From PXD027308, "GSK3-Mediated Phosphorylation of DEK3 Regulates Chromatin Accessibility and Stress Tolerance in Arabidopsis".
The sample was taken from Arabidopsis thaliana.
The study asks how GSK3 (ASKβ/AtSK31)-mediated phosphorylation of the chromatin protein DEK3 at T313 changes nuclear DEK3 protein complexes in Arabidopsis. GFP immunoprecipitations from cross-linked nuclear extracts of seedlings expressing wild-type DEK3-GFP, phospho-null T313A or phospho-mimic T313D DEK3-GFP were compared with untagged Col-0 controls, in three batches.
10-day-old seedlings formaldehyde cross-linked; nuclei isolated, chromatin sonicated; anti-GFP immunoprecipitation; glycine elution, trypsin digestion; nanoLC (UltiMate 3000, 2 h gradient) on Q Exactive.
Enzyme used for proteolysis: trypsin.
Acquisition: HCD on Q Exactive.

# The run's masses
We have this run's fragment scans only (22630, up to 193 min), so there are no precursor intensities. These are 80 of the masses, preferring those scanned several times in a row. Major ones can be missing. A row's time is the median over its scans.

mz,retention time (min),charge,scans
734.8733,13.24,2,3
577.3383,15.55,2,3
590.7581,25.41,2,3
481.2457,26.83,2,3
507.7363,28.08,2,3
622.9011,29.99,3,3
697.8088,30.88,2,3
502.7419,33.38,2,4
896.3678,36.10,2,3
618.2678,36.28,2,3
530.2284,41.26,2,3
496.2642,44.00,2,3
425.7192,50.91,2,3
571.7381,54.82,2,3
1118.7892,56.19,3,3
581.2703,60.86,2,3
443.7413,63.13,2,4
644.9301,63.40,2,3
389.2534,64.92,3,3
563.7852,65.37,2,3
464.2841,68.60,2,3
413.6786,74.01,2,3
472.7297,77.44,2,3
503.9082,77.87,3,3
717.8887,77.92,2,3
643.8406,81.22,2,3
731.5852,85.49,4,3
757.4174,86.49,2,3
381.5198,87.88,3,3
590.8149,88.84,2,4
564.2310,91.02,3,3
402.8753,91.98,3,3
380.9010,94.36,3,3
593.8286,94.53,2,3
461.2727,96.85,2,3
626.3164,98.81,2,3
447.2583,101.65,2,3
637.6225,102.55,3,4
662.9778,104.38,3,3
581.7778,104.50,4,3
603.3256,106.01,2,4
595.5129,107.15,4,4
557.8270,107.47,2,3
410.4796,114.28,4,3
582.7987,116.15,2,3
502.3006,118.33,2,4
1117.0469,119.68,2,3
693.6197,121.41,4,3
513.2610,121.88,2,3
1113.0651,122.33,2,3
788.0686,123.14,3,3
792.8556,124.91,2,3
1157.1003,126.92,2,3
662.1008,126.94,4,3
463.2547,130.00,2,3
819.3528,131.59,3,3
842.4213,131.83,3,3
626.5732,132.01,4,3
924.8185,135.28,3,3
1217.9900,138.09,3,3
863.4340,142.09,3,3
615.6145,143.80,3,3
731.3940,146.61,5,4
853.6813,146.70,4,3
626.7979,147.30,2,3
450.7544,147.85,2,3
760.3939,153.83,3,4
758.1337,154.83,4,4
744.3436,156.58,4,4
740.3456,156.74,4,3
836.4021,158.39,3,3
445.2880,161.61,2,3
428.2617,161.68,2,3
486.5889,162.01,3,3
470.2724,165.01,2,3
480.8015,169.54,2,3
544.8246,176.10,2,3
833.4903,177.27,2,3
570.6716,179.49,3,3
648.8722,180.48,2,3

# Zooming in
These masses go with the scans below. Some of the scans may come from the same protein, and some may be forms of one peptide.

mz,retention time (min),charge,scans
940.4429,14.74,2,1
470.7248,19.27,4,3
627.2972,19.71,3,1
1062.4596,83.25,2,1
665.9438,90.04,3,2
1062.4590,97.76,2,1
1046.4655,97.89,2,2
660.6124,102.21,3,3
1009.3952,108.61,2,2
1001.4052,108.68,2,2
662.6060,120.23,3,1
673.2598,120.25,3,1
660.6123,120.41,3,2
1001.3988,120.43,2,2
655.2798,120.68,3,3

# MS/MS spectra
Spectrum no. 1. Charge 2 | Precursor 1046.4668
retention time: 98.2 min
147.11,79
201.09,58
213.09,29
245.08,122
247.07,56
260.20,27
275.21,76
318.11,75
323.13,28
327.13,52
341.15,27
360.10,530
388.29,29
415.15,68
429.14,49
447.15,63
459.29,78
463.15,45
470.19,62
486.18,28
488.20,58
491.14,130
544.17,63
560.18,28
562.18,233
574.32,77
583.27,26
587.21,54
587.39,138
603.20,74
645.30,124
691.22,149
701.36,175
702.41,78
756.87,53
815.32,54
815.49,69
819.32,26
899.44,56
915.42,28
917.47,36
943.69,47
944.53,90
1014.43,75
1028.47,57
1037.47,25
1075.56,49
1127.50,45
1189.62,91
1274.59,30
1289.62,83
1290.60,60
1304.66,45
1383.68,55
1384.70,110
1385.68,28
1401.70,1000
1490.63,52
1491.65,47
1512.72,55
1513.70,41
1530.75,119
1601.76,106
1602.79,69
First choice: DEDMAEPDNMEIDAQIKK - secure, 99%
Source protein: DEK domain-containing chromatin-associated protein 3 (DEK3, Q9SUA1)
Assignments: 147.11 y1+, 201.09 internal AE, 213.09 internal PD, 245.08 b2+, 247.07 internal DM, 275.21 y2+, 318.11 internal DMA, 327.13 internal PDN, 360.10 b3+, 388.29 y3+, 447.15 internal EDMA, 463.15 a4+, 491.14 b4+, 544.17 b5-H2O+, 562.18 b5+, 587.21 internal PDNME, 587.39 y5+, 691.22 b6+, 701.36 y12++, 702.41 y6+, 756.87 y13-H2O++, 815.49 y7+, 915.42 y16-H2O++, 944.53 y8+, 1037.47 parent-H2O++, 1075.56 y9+, 1189.62 y10+, 1304.66 y11+, 1383.68 y12-H2O+, 1401.70 y12+, 1512.72 y13-H2O+, 1513.70 y13-NH3+, 1530.75 y13+, 1601.76 y14+

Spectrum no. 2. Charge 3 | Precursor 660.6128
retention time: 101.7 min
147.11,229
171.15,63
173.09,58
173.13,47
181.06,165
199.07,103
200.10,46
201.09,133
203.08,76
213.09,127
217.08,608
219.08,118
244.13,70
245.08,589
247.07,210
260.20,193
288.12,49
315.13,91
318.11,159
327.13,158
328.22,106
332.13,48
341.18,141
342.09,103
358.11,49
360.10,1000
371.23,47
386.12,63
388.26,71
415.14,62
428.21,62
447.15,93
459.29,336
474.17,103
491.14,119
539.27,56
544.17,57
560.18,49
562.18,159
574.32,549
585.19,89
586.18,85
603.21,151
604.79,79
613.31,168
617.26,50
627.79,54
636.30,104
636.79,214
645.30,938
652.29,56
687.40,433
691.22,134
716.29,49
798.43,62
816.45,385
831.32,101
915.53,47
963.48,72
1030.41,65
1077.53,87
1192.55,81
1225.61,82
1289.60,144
Compared with scan 1, this peptide measures about 112.10 Da lighter. Shared peaks include that scan's b2+, b3+, b4+, b5+, b6+ and y1+. Shifted by that mass, divided by the ion's charge: scan 1's y9+ to 963.48 (y8+ here), y10+ to 1077.53 (y9+ here), y11+ to 1192.55 (y10+ here), y12+ to 1289.60 (y11+ here), y12++ to 645.30 (y11++ here).
First choice: DEDMAEPDNM[Oxidation]EIDAQIK - secure, 99%
Source protein: DEK domain-containing chromatin-associated protein 3 (DEK3, Q9SUA1)
Assignments: 147.11 y1+, 173.09 internal AE-CO, 200.10 internal AQ, 201.09 internal AE, 203.08 internal MA, 213.09 internal PD, 217.08 a2+, 219.08 internal DM-CO, 245.08 b2+, 247.07 internal DM, 260.20 y2+, 315.13 internal DAQ, 318.11 internal DMA, 327.13 internal PDN, 332.13 internal MAE, 342.09 b3-H2O+, 360.10 b3+, 371.23 y3-NH3+, 388.26 y3+, 428.21 internal IDAQ, 447.15 internal EDMA, 459.29 y4+, 474.17 internal PDNM[Oxidation], 491.14 b4+, 539.27 y9++, 544.17 b5-H2O+, 562.18 b5+, 574.32 y5+, 603.21 internal PDNM[Oxidation]E, 613.31 y11-CH4SO++, 636.30 y11-H2O++, 636.79 y11-NH3++, 645.30 y11++, 687.40 y6+, 691.22 b6+, 716.29 internal PDNM[Oxidation]EI, 798.43 y7-H2O+, 816.45 y7+, 963.48 y8+, 1077.53 y9+, 1192.55 y10+, 1225.61 y11-CH4SO+, 1289.60 y11+

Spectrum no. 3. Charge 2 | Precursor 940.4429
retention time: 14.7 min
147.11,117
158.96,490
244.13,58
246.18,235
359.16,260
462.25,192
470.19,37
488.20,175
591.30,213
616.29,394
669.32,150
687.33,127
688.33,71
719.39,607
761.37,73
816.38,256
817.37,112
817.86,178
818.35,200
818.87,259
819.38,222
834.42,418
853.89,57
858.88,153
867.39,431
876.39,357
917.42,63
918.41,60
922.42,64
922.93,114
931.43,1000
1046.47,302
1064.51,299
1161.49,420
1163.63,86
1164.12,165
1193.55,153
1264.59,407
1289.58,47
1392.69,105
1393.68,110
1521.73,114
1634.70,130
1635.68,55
First choice: KDDEKAETEDKESEVK - secure, 99%
Source protein: DEK domain-containing chromatin-associated protein 3 (DEK3, Q9SUA1)
Assignments: 147.11 y1+, 244.13 b2+, 246.18 y2+, 359.16 b3+, 462.25 y4+, 470.19 b4-H2O+, 488.20 b4+, 591.30 y5+, 616.29 b5+, 669.32 b6-H2O+, 687.33 b6+, 688.33 y12-NH3++, 719.39 y6+, 761.37 y13++, 816.38 b7+, 817.86 b14++, 818.35 b14++ M+1, 818.87 y14++, 834.42 y7+, 858.88 b15-NH3++, 867.39 b15++, 876.39 y15++, 917.42 b8+, 931.43 parent-H2O++, 1046.47 b9+, 1064.51 y9+, 1161.49 b10+, 1193.55 y10+, 1264.59 y11+, 1289.58 b11+, 1392.69 y12+, 1521.73 y13+, 1634.70 b14+

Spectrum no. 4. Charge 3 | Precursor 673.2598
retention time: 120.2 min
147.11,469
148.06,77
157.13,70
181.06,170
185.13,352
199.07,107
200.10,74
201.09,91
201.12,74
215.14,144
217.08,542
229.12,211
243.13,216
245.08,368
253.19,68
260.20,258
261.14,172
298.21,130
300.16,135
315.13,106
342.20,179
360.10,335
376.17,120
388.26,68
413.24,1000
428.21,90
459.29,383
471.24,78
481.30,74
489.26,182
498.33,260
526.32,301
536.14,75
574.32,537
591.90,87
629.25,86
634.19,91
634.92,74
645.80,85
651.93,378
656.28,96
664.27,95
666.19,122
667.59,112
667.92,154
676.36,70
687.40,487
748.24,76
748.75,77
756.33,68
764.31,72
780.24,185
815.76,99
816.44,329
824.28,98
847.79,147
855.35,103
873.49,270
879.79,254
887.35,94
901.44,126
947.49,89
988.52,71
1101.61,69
Against scan 2, this peptide measures about 37.94 Da heavier. The peaks in common include scan 2's b3+, y1+, y2+, y3+, y4+, y5+, y6+ and y7+.
First choice: DEDM[Oxidation]AEPDNMEIDAQIK + a calcium ion in place of two protons (+37.947 Da) (site open) - probable, 85%
Source protein: DEK domain-containing chromatin-associated protein 3 (DEK3, Q9SUA1)
Assignments: 147.11 y1+, 217.08 a2+, 245.08 b2+, 260.20 y2+, 300.16 internal IDA, 315.13 internal DAQ, 360.10 b3+, 388.26 y3+, 428.21 internal IDAQ, 459.29 y4+, 574.32 y5+, 591.90 y15+++, 634.92 y16+++, 651.93 parent-CH4SO+++, 656.28 y11++, 667.59 parent-NH3+++, 667.92 parent-NH3+++ M+1, 687.40 y6+, 756.33 y13++, 816.44 y7+, 855.35 y15-CH4SO++, 887.35 y15++, 947.49 y8+

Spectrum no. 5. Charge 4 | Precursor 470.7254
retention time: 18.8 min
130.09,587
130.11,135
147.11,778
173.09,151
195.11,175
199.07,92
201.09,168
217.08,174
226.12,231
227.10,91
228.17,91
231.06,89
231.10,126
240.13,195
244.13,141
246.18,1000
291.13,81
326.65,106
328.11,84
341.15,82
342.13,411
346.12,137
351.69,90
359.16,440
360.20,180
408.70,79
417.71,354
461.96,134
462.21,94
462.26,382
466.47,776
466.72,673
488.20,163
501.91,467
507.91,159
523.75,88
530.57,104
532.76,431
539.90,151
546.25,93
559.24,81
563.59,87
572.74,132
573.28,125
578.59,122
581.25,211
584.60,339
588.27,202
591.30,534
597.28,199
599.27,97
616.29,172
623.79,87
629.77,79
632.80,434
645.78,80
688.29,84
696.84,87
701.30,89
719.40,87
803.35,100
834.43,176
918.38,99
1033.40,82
The same neutral mass as scan 3, at another charge, but 4 min later. The peaks in common include that scan's b4+, b5+, y1+, y2+, y4+, y5+, y6+ and y7+.
First choice: KDDEKAETEDKESEVK - secure, 99%
Source protein: DEK domain-containing chromatin-associated protein 3 (DEK3, Q9SUA1)
Assignments: 130.09 y1-NH3+, 147.11 y1+, 173.09 internal AE-CO, 199.07 internal ES-H2O, 201.09 internal AE, 217.08 internal ES, 226.12 b2-H2O+, 227.10 b2-NH3+, 228.17 y2-H2O+, 231.06 internal DD, 231.10 internal ET, 244.13 b2+, 246.18 y2+, 328.11 internal TED-H2O, 341.15 b3-H2O+, 342.13 b3-NH3+, 346.12 internal TED, 351.69 y6-NH3++, 359.16 b3+, 360.20 y6++, 417.71 y7++, 462.26 y4+, 466.47 parent-NH3++++, 466.72 parent-NH3++++ M+1, 488.20 b4+, 507.91 y13+++, 532.76 y9++, 546.25 y14+++, 572.74 b10-NH3++, 573.28 y5-H2O+, 578.59 b15+++, 581.25 b10++, 584.60 y15+++, 588.27 y10-H2O++, 591.30 y5+, 597.28 y10++, 599.27 b5-NH3+, 616.29 b5+, 623.79 y11-H2O++, 632.80 y11++, 696.84 y12++, 701.30 b12-NH3++, 719.40 y6+, 834.43 y7+

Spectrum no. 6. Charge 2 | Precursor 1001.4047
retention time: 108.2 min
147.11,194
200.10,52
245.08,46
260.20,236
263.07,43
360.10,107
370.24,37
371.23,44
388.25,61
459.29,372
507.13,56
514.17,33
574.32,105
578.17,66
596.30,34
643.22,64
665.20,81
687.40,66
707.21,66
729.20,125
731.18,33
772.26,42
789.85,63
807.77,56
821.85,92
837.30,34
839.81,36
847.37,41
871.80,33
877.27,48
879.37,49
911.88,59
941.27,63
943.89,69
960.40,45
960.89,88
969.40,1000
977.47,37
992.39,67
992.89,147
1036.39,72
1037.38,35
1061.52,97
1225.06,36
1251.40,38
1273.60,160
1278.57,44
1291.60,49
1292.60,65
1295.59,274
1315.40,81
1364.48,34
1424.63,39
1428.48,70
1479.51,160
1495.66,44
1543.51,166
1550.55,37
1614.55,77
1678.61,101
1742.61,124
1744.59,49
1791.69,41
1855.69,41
Relative to scan 2, the neutral mass is about 21.98 Da heavier. Recurring here: scan 2's b2+, b3+, y1+, y2+, y3+, y4+, y5+ and y6+.
First choice: DEDM[Oxidation]AEPDNMEIDAQIK with a sodium ion in place of a proton (+21.982 Da) (unlocalised) - probable, 90%
Source protein: DEK domain-containing chromatin-associated protein 3 (DEK3, Q9SUA1)
Assignments: 147.11 y1+, 200.10 internal AQ, 245.08 b2+, 260.20 y2+, 263.07 internal DM[Oxidation], 360.10 b3+, 370.24 y3-H2O+, 371.23 y3-NH3+, 388.25 y3+, 459.29 y4+, 507.13 b4+, 514.17 b5-CH4SO+, 574.32 y5+, 578.17 b5+, 643.22 b6-CH4SO+, 687.40 y6+, 707.21 b6+, 789.85 y14-CH4SO++, 821.85 y14++, 847.37 y15-CH4SO++, 879.37 y15++, 911.88 y16-CH4SO++, 941.27 b8+, 943.89 y16++, 969.40 parent-CH4SO++, 992.39 parent-H2O++, 992.89 parent-NH3++, 1061.52 y9+, 1251.40 b11-CH4SO+, 1278.57 y11-NH3+, 1295.59 y11+, 1315.40 b11+, 1364.48 b12-CH4SO+, 1424.63 y12+, 1428.48 b12+, 1479.51 b13-CH4SO+, 1495.66 y13+, 1543.51 b13+, 1550.55 b14-CH4SO+, 1614.55 b14+, 1678.61 b15-CH4SO+, 1742.61 b15+, 1791.69 b16-CH4SO+, 1855.69 b16+

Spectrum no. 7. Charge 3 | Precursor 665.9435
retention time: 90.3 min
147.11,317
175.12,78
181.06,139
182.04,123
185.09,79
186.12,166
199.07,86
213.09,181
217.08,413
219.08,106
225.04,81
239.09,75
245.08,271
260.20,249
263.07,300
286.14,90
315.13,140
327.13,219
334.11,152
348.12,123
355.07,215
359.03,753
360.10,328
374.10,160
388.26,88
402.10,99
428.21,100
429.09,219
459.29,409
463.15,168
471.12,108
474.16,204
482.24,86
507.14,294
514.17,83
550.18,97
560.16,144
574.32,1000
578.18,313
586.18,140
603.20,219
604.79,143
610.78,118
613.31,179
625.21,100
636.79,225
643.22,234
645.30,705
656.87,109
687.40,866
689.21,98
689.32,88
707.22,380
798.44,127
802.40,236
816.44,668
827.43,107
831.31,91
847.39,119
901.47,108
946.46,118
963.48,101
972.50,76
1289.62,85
Relative to scan 2, the neutral mass is about 15.99 Da heavier. Recurring here: that scan's y2+, y3+, y4+, y5+, y6+, y7+, y8+ and y11++. Shifted by that mass: that scan's b4+ to 507.14, b5+ to 578.18, b6+ to 707.22.
First choice: DEDM[Oxidation]AEPDNM[Oxidation]EIDAQIK - secure, 99%
Source protein: DEK domain-containing chromatin-associated protein 3 (DEK3, Q9SUA1)
Assignments: 147.11 y1+, 185.09 internal PD-CO, 213.09 internal PD, 217.08 a2+, 219.08 internal M[Oxidation]A, 245.08 b2+, 260.20 y2+, 263.07 internal DM[Oxidation], 315.13 internal DAQ, 327.13 internal PDN, 334.11 internal DM[Oxidation]A, 348.12 internal M[Oxidation]AE, 360.10 b3+, 388.26 y3+, 428.21 internal IDAQ, 459.29 y4+, 463.15 internal EDM[Oxidation]A, 474.16 internal PDNM[Oxidation], 482.24 y8++, 507.14 b4+, 514.17 b5-CH4SO+, 550.18 a5+, 560.16 b5-H2O+, 574.32 y5+, 578.18 b5+, 603.20 internal PDNM[Oxidation]E, 613.31 y11-CH4SO++, 636.79 y11-NH3++, 643.22 b6-CH4SO+, 645.30 y11++, 687.40 y6+, 689.21 b6-H2O+, 707.22 b6+, 798.44 y7-H2O+, 816.44 y7+, 946.46 y8-NH3+, 963.48 y8+

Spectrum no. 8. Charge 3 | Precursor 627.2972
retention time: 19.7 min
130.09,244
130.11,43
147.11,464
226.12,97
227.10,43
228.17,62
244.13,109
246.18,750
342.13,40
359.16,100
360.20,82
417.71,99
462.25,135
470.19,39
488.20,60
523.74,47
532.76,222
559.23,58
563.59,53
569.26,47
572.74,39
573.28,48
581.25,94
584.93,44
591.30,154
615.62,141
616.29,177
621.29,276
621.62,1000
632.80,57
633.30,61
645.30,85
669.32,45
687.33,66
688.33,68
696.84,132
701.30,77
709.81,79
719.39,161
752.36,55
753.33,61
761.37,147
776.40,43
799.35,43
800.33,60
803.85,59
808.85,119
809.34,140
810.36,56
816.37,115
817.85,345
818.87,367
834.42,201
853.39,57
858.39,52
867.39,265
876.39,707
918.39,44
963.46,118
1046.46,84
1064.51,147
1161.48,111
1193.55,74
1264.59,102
Same neutral mass as scan 3, in a different charge state, but 5 min later. Shared peaks include scan 3's y6+, y7+, y9+, y10+, y11+, y13++, y14++ and y15++.
First choice: KDDEKAETEDKESEVK - secure, 99%
Source protein: DEK domain-containing chromatin-associated protein 3 (DEK3, Q9SUA1)
Assignments: 130.09 y1-NH3+, 147.11 y1+, 226.12 b2-H2O+, 227.10 b2-NH3+, 228.17 y2-H2O+, 244.13 b2+, 246.18 y2+, 342.13 b3-NH3+, 359.16 b3+, 360.20 y6++, 417.71 y7++, 462.25 y4+, 470.19 b4-H2O+, 488.20 b4+, 523.74 b9++, 532.76 y9++, 572.74 b10-NH3++, 573.28 y5-H2O+, 581.25 b10++, 591.30 y5+, 616.29 b5+, 621.29 parent-H2O+++, 621.62 parent-NH3+++, 632.80 y11++, 633.30 y11++ M+1, 645.30 b11++, 669.32 b6-H2O+, 687.33 b6+, 688.33 y12-NH3++, 696.84 y12++, 701.30 b12-NH3++, 709.81 b12++, 719.39 y6+, 752.36 y13-H2O++, 753.33 b13++, 761.37 y13++, 799.35 b7-NH3+, 808.85 b14-H2O++, 809.34 b14-NH3++, 810.36 y14-NH3++, 816.37 b7+, 817.85 b14++, 818.87 y14++, 834.42 y7+, 858.39 b15-H2O++, 867.39 b15++, 876.39 y15++, 963.46 y8+, 1046.46 b9+, 1064.51 y9+, 1161.48 b10+, 1193.55 y10+, 1264.59 y11+

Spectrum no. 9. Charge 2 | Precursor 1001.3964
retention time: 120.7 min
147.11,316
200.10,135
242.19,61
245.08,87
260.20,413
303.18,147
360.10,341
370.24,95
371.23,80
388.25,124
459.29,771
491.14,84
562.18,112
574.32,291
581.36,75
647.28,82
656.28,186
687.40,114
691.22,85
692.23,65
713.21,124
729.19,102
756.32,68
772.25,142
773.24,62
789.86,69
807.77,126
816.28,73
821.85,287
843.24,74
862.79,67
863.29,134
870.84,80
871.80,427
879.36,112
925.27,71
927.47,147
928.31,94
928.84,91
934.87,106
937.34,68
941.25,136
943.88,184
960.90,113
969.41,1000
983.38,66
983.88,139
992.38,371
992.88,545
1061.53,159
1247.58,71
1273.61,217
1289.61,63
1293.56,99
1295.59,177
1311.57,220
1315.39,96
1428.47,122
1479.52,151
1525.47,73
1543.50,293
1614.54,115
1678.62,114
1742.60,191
First choice: none found

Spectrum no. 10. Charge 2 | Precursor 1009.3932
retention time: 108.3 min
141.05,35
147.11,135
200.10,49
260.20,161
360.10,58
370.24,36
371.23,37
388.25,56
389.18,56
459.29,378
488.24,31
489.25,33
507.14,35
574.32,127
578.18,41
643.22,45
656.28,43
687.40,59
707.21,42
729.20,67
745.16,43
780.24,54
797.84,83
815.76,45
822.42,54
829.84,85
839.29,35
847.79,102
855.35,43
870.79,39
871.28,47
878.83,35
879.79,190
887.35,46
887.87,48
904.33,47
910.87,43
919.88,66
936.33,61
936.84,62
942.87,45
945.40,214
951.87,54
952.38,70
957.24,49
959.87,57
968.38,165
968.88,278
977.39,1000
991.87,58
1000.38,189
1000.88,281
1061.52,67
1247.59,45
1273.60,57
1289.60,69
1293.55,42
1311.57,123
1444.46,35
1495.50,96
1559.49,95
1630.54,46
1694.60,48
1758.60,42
Relative to scan 7, the neutral mass is about 21.96 Da heavier. Recurring here: scan 7's b5+, b6+, y1+, y2+, y3+, y4+, y5+ and y6+. Shifted by that mass, divided by the ion's charge: scan 7's y11++ to 656.28.
First choice: DEDM[Oxidation]AEPDNMEIDAQIK + a potassium ion in place of a proton (+37.956 Da) (site open) - probable, 90%
Source protein: DEK domain-containing chromatin-associated protein 3 (DEK3, Q9SUA1)
Assignments: 147.11 y1+, 200.10 internal AQ, 260.20 y2+, 360.10 b3+, 370.24 y3-H2O+, 371.23 y3-NH3+, 388.25 y3+, 459.29 y4+, 507.14 b4+, 574.32 y5+, 578.18 b5+, 643.22 b6-CH4SO+, 656.28 y11++, 687.40 y6+, 707.21 b6+, 797.84 y14-CH4SO++, 829.84 y14++, 855.35 y15-CH4SO++, 878.83 y15-NH3++, 887.35 y15++, 919.88 y16-CH4SO++, 942.87 y16-H2O++, 951.87 y16++, 952.38 y16++ M+1, 957.24 b8+, 977.39 parent-CH4SO++, 1000.38 parent-H2O++, 1000.88 parent-NH3++, 1061.52 y9+, 1293.55 y11-H2O+, 1311.57 y11+, 1444.46 b12+, 1495.50 b13-CH4SO+, 1559.49 b13+

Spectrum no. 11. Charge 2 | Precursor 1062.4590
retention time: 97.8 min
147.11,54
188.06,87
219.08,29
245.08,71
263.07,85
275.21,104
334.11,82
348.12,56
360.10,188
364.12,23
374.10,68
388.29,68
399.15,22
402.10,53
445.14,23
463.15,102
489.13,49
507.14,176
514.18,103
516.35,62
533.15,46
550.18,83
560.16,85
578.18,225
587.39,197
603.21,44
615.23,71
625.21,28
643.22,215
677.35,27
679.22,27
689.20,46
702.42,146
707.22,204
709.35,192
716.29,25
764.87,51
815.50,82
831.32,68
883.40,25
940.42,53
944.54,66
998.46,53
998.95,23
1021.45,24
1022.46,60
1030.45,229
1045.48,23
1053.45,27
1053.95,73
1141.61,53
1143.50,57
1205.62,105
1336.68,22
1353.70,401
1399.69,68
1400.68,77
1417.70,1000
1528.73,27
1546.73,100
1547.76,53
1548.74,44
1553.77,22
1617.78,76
Compared with scan 1, this peptide measures about 31.98 Da heavier. The peaks in common include that scan's b3+, y1+, y2+, y3+, y5+, y6+, y7+ and y8+.
First choice: DEDM[Oxidation]AEPDNM[Oxidation]EIDAQIKK - secure, 99%
Source protein: DEK domain-containing chromatin-associated protein 3 (DEK3, Q9SUA1)
Assignments: 147.11 y1+, 219.08 internal M[Oxidation]A, 245.08 b2+, 263.07 internal DM[Oxidation], 275.21 y2+, 334.11 internal DM[Oxidation]A, 348.12 internal M[Oxidation]AE, 360.10 b3+, 388.29 y3+, 463.15 internal EDM[Oxidation]A, 489.13 b4-H2O+, 507.14 b4+, 514.18 b5-CH4SO+, 516.35 y4+, 550.18 a5+, 560.16 b5-H2O+, 578.18 b5+, 587.39 y5+, 603.21 internal PDNM[Oxidation]E, 643.22 b6-CH4SO+, 677.35 y12-CH4SO++, 679.22 a6+, 689.20 b6-H2O+, 702.42 y6+, 707.22 b6+, 709.35 y12++, 716.29 internal PDNM[Oxidation]EI, 764.87 y13-H2O++, 815.50 y7+, 940.42 y16++, 944.54 y8+, 1030.45 parent-CH4SO++, 1053.45 parent-H2O++, 1053.95 parent-NH3++, 1141.61 y10-CH4SO+, 1205.62 y10+, 1353.70 y12-CH4SO+, 1399.69 y12-H2O+, 1400.68 y12-NH3+, 1417.70 y12+, 1528.73 y13-H2O+, 1546.73 y13+, 1553.77 y14-CH4SO+, 1617.78 y14+

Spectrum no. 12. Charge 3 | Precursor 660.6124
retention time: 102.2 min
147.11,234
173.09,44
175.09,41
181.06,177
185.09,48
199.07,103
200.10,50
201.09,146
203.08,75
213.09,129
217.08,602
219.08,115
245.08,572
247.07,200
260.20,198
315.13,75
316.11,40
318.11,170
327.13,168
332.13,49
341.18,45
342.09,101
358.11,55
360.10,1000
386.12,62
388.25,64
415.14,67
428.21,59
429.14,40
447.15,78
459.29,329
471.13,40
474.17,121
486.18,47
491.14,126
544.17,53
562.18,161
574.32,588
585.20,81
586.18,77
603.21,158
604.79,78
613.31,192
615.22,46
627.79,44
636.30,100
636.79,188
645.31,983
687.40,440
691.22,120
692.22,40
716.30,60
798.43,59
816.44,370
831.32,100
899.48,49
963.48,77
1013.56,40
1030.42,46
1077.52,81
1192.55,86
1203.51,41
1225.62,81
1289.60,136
The same precursor as scan 2. Shared peaks include scan 2's y5+, y6+, y7+, y8+, y9+, y10+, y11+ and y11++.
First choice: DEDMAEPDNM[Oxidation]EIDAQIK - secure, 99%
Source protein: DEK domain-containing chromatin-associated protein 3 (DEK3, Q9SUA1)
Assignments: 147.11 y1+, 173.09 internal AE-CO, 175.09 internal MA-CO, 185.09 internal PD-CO, 200.10 internal AQ, 201.09 internal AE, 203.08 internal MA, 213.09 internal PD, 217.08 a2+, 219.08 internal DM-CO, 245.08 b2+, 247.07 internal DM, 260.20 y2+, 315.13 internal DAQ, 318.11 internal DMA, 327.13 internal PDN, 332.13 internal MAE, 342.09 b3-H2O+, 360.10 b3+, 388.25 y3+, 428.21 internal IDAQ, 447.15 internal EDMA, 459.29 y4+, 474.17 internal PDNM[Oxidation], 491.14 b4+, 544.17 b5-H2O+, 562.18 b5+, 574.32 y5+, 603.21 internal PDNM[Oxidation]E, 613.31 y11-CH4SO++, 636.30 y11-H2O++, 636.79 y11-NH3++, 645.31 y11++, 687.40 y6+, 691.22 b6+, 716.30 internal PDNM[Oxidation]EI, 798.43 y7-H2O+, 816.44 y7+, 899.48 y8-CH4SO+, 963.48 y8+, 1077.52 y9+, 1192.55 y10+, 1289.60 y11+

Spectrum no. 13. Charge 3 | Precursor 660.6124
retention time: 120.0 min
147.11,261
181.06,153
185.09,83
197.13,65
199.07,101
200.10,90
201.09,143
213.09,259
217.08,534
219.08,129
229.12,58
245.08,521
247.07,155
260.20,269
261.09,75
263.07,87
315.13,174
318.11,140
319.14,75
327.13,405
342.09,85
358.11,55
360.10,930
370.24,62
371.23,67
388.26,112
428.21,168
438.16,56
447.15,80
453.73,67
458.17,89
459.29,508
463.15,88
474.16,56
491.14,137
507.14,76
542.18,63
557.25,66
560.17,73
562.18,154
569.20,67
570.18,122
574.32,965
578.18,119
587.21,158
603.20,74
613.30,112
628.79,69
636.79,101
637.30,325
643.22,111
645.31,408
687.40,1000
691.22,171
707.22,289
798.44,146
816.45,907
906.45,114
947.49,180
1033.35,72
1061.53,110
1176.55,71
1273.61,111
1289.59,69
The same precursor as scan 12, but 18 min later. A modification may sit on another residue here, which would move the fragments between the two sites. Shared peaks include scan 12's b3+, y1+, y2+, y3+, y4+, y5+, y6+ and y7+.
First choice: DEDM[Oxidation]AEPDNMEIDAQIK - secure, 98%
Source protein: DEK domain-containing chromatin-associated protein 3 (DEK3, Q9SUA1)
Assignments: 147.11 y1+, 185.09 internal PD-CO, 200.10 internal AQ, 201.09 internal AE, 213.09 internal PD, 217.08 a2+, 219.08 internal M[Oxidation]A, 229.12 internal ID, 245.08 b2+, 260.20 y2+, 261.09 internal ME, 263.07 internal DM[Oxidation], 315.13 internal DAQ, 327.13 internal PDN, 342.09 b3-H2O+, 360.10 b3+, 370.24 y3-H2O+, 371.23 y3-NH3+, 388.26 y3+, 428.21 internal IDAQ, 458.17 internal PDNM, 459.29 y4+, 463.15 internal EDM[Oxidation]A, 507.14 b4+, 574.32 y5+, 578.18 b5+, 587.21 internal PDNME, 628.79 y11-NH3++, 637.30 y11++, 643.22 b6-CH4SO+, 687.40 y6+, 707.22 b6+, 798.44 y7-H2O+, 816.45 y7+, 947.49 y8+, 1033.35 b9+, 1061.53 y9+, 1176.55 y10+, 1273.61 y11+

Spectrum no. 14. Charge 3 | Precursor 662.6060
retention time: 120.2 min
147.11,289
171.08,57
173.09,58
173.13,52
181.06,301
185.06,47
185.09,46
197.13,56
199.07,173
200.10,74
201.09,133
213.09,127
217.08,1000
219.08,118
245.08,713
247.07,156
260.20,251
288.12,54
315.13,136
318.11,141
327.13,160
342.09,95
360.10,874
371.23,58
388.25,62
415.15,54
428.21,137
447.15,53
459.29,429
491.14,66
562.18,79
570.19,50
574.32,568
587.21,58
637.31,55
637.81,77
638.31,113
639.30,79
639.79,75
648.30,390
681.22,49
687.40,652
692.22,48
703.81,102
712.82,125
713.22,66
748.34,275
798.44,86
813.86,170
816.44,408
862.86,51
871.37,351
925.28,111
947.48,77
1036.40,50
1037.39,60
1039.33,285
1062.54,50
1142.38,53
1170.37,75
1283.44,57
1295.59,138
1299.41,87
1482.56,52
Relative to scan 6, this peptide measures about 16.00 Da lighter. Shared peaks include that scan's b3+, y1+, y2+, y3+, y4+, y5+, y6+ and y11+. Moved by the same mass, divided by the ion's charge: that scan's b4+ to 491.14, b5+ to 562.18, b8+ to 925.28, b11+ to 1299.41, y14++ to 813.86.
First choice: DEDMAEPDNMEIDAQIK, carrying a sodium ion in place of a proton (+21.982 Da) at an undetermined site - probable, 90%
Source protein: DEK domain-containing chromatin-associated protein 3 (DEK3, Q9SUA1)
Assignments: 147.11 y1+, 173.09 internal AE-CO, 200.10 internal AQ, 201.09 internal AE, 217.08 a2+, 219.08 internal DM-CO, 245.08 b2+, 247.07 internal DM, 260.20 y2+, 315.13 internal DAQ, 318.11 internal DMA, 342.09 b3-H2O+, 360.10 b3+, 371.23 y3-NH3+, 388.25 y3+, 428.21 internal IDAQ, 447.15 internal EDMA, 459.29 y4+, 491.14 b4+, 562.18 b5+, 574.32 y5+, 639.79 y11-NH3++, 648.30 y11++, 687.40 y6+, 703.81 y12-H2O++, 712.82 y12++, 748.34 y13++, 798.44 y7-H2O+, 813.86 y14++, 816.44 y7+, 862.86 y15-NH3++, 871.37 y15++, 925.28 b8+, 947.48 y8+, 1039.33 b9+, 1142.38 a10+, 1170.37 b10+, 1295.59 y11+, 1299.41 b11+

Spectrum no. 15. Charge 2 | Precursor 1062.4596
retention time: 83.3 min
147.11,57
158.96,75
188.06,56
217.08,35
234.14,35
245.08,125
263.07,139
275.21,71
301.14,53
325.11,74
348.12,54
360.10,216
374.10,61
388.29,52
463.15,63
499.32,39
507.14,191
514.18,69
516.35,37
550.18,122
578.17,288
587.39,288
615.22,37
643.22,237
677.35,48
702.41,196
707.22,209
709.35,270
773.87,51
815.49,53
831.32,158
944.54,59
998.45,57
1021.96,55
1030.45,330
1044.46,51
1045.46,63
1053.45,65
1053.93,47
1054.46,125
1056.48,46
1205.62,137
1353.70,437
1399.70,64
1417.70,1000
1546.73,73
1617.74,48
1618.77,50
Same precursor as scan 11, but 15 min earlier. Recurring here: scan 11's y5+, y6+, y7+, y8+, y10+, y12+, y12++ and y13+.
First choice: DEDM[Oxidation]AEPDNM[Oxidation]EIDAQIKK - secure, 99%
Source protein: DEK domain-containing chromatin-associated protein 3 (DEK3, Q9SUA1)
Assignments: 147.11 y1+, 217.08 a2+, 245.08 b2+, 263.07 internal DM[Oxidation], 275.21 y2+, 348.12 internal M[Oxidation]AE, 360.10 b3+, 388.29 y3+, 463.15 internal EDM[Oxidation]A, 499.32 y4-NH3+, 507.14 b4+, 514.18 b5-CH4SO+, 516.35 y4+, 550.18 a5+, 578.17 b5+, 587.39 y5+, 643.22 b6-CH4SO+, 702.41 y6+, 707.22 b6+, 709.35 y12++, 773.87 y13++, 815.49 y7+, 944.54 y8+, 1030.45 parent-CH4SO++, 1053.45 parent-H2O++, 1205.62 y10+, 1353.70 y12-CH4SO+, 1399.70 y12-H2O+, 1417.70 y12+, 1546.73 y13+

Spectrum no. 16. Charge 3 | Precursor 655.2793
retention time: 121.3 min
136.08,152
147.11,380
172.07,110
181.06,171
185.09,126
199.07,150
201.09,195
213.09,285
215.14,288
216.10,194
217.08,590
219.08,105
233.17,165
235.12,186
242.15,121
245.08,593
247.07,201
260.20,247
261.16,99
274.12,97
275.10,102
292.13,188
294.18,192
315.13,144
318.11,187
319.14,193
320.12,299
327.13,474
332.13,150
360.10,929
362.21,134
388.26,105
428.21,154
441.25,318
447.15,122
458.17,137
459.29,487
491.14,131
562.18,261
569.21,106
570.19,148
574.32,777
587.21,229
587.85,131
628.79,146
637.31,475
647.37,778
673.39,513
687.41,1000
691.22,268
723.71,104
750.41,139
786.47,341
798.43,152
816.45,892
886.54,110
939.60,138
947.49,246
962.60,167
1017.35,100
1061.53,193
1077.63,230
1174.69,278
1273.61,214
Relative to scan 12, the neutral mass is about 16.00 Da lighter. The peaks in common include scan 12's b6+, y1+, y2+, y3+, y4+, y5+, y6+ and y7+. Shifted by that mass, divided by the ion's charge: scan 12's y8+ to 947.49, y9+ to 1061.53, y11+ to 1273.61, y11++ to 637.31.
First choice: DEDMAEPDNMEIDAQIK - secure, 99%
Source protein: DEK domain-containing chromatin-associated protein 3 (DEK3, Q9SUA1)
Assignments: 147.11 y1+, 185.09 internal PD-CO, 201.09 internal AE, 213.09 internal PD, 217.08 a2+, 219.08 internal DM-CO, 242.15 internal QI, 245.08 b2+, 247.07 internal DM, 260.20 y2+, 315.13 internal DAQ, 318.11 internal DMA, 327.13 internal PDN, 332.13 internal MAE, 360.10 b3+, 388.26 y3+, 428.21 internal IDAQ, 447.15 internal EDMA, 458.17 internal PDNM, 459.29 y4+, 491.14 b4+, 562.18 b5+, 574.32 y5+, 587.21 internal PDNME, 628.79 y11-NH3++, 637.31 y11++, 687.41 y6+, 691.22 b6+, 798.43 y7-H2O+, 816.45 y7+, 947.49 y8+, 1017.35 b9+, 1061.53 y9+, 1273.61 y11+

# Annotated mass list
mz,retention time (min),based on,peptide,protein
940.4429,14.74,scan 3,KDDEKAETEDKESEVK,DEK3
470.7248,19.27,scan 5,KDDEKAETEDKESEVK,DEK3
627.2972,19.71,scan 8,KDDEKAETEDKESEVK,DEK3
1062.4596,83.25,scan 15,DEDM[Oxidation]AEPDNM[Oxidation]EIDAQIKK,DEK3
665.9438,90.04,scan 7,DEDM[Oxidation]AEPDNM[Oxidation]EIDAQIK,DEK3
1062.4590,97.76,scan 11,DEDM[Oxidation]AEPDNM[Oxidation]EIDAQIKK,DEK3
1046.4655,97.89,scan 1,DEDMAEPDNMEIDAQIKK,DEK3
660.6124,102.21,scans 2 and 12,DEDMAEPDNM[Oxidation]EIDAQIK,DEK3
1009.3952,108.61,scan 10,DEDM[Oxidation]AEPDNMEIDAQIK + a potassium ion in place of a proton (+37.956 Da) (site open),DEK3
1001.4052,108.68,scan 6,DEDM[Oxidation]AEPDNMEIDAQIK with a sodium ion in place of a proton (+21.982 Da) (unlocalised),DEK3
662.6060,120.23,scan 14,DEDMAEPDNMEIDAQIK + a sodium ion in place of a proton (+21.982 Da) (site open),DEK3
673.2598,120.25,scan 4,DEDM[Oxidation]AEPDNMEIDAQIK with a calcium ion in place of two protons (+37.947 Da) (unlocalised),DEK3
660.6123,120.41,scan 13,DEDM[Oxidation]AEPDNMEIDAQIK,DEK3
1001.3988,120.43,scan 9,unknown,-
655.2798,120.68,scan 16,DEDMAEPDNMEIDAQIK,DEK3

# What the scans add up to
- Scans 1, 2, 3, 4, 5, 6, 7, 8, 10, 11, 12, 13, 14, 15 and 16: 3 peptides of DEK domain-containing chromatin-associated protein 3 (DEK3, Q9SUA1). These scans cover residues 43-75 of its 763 residues.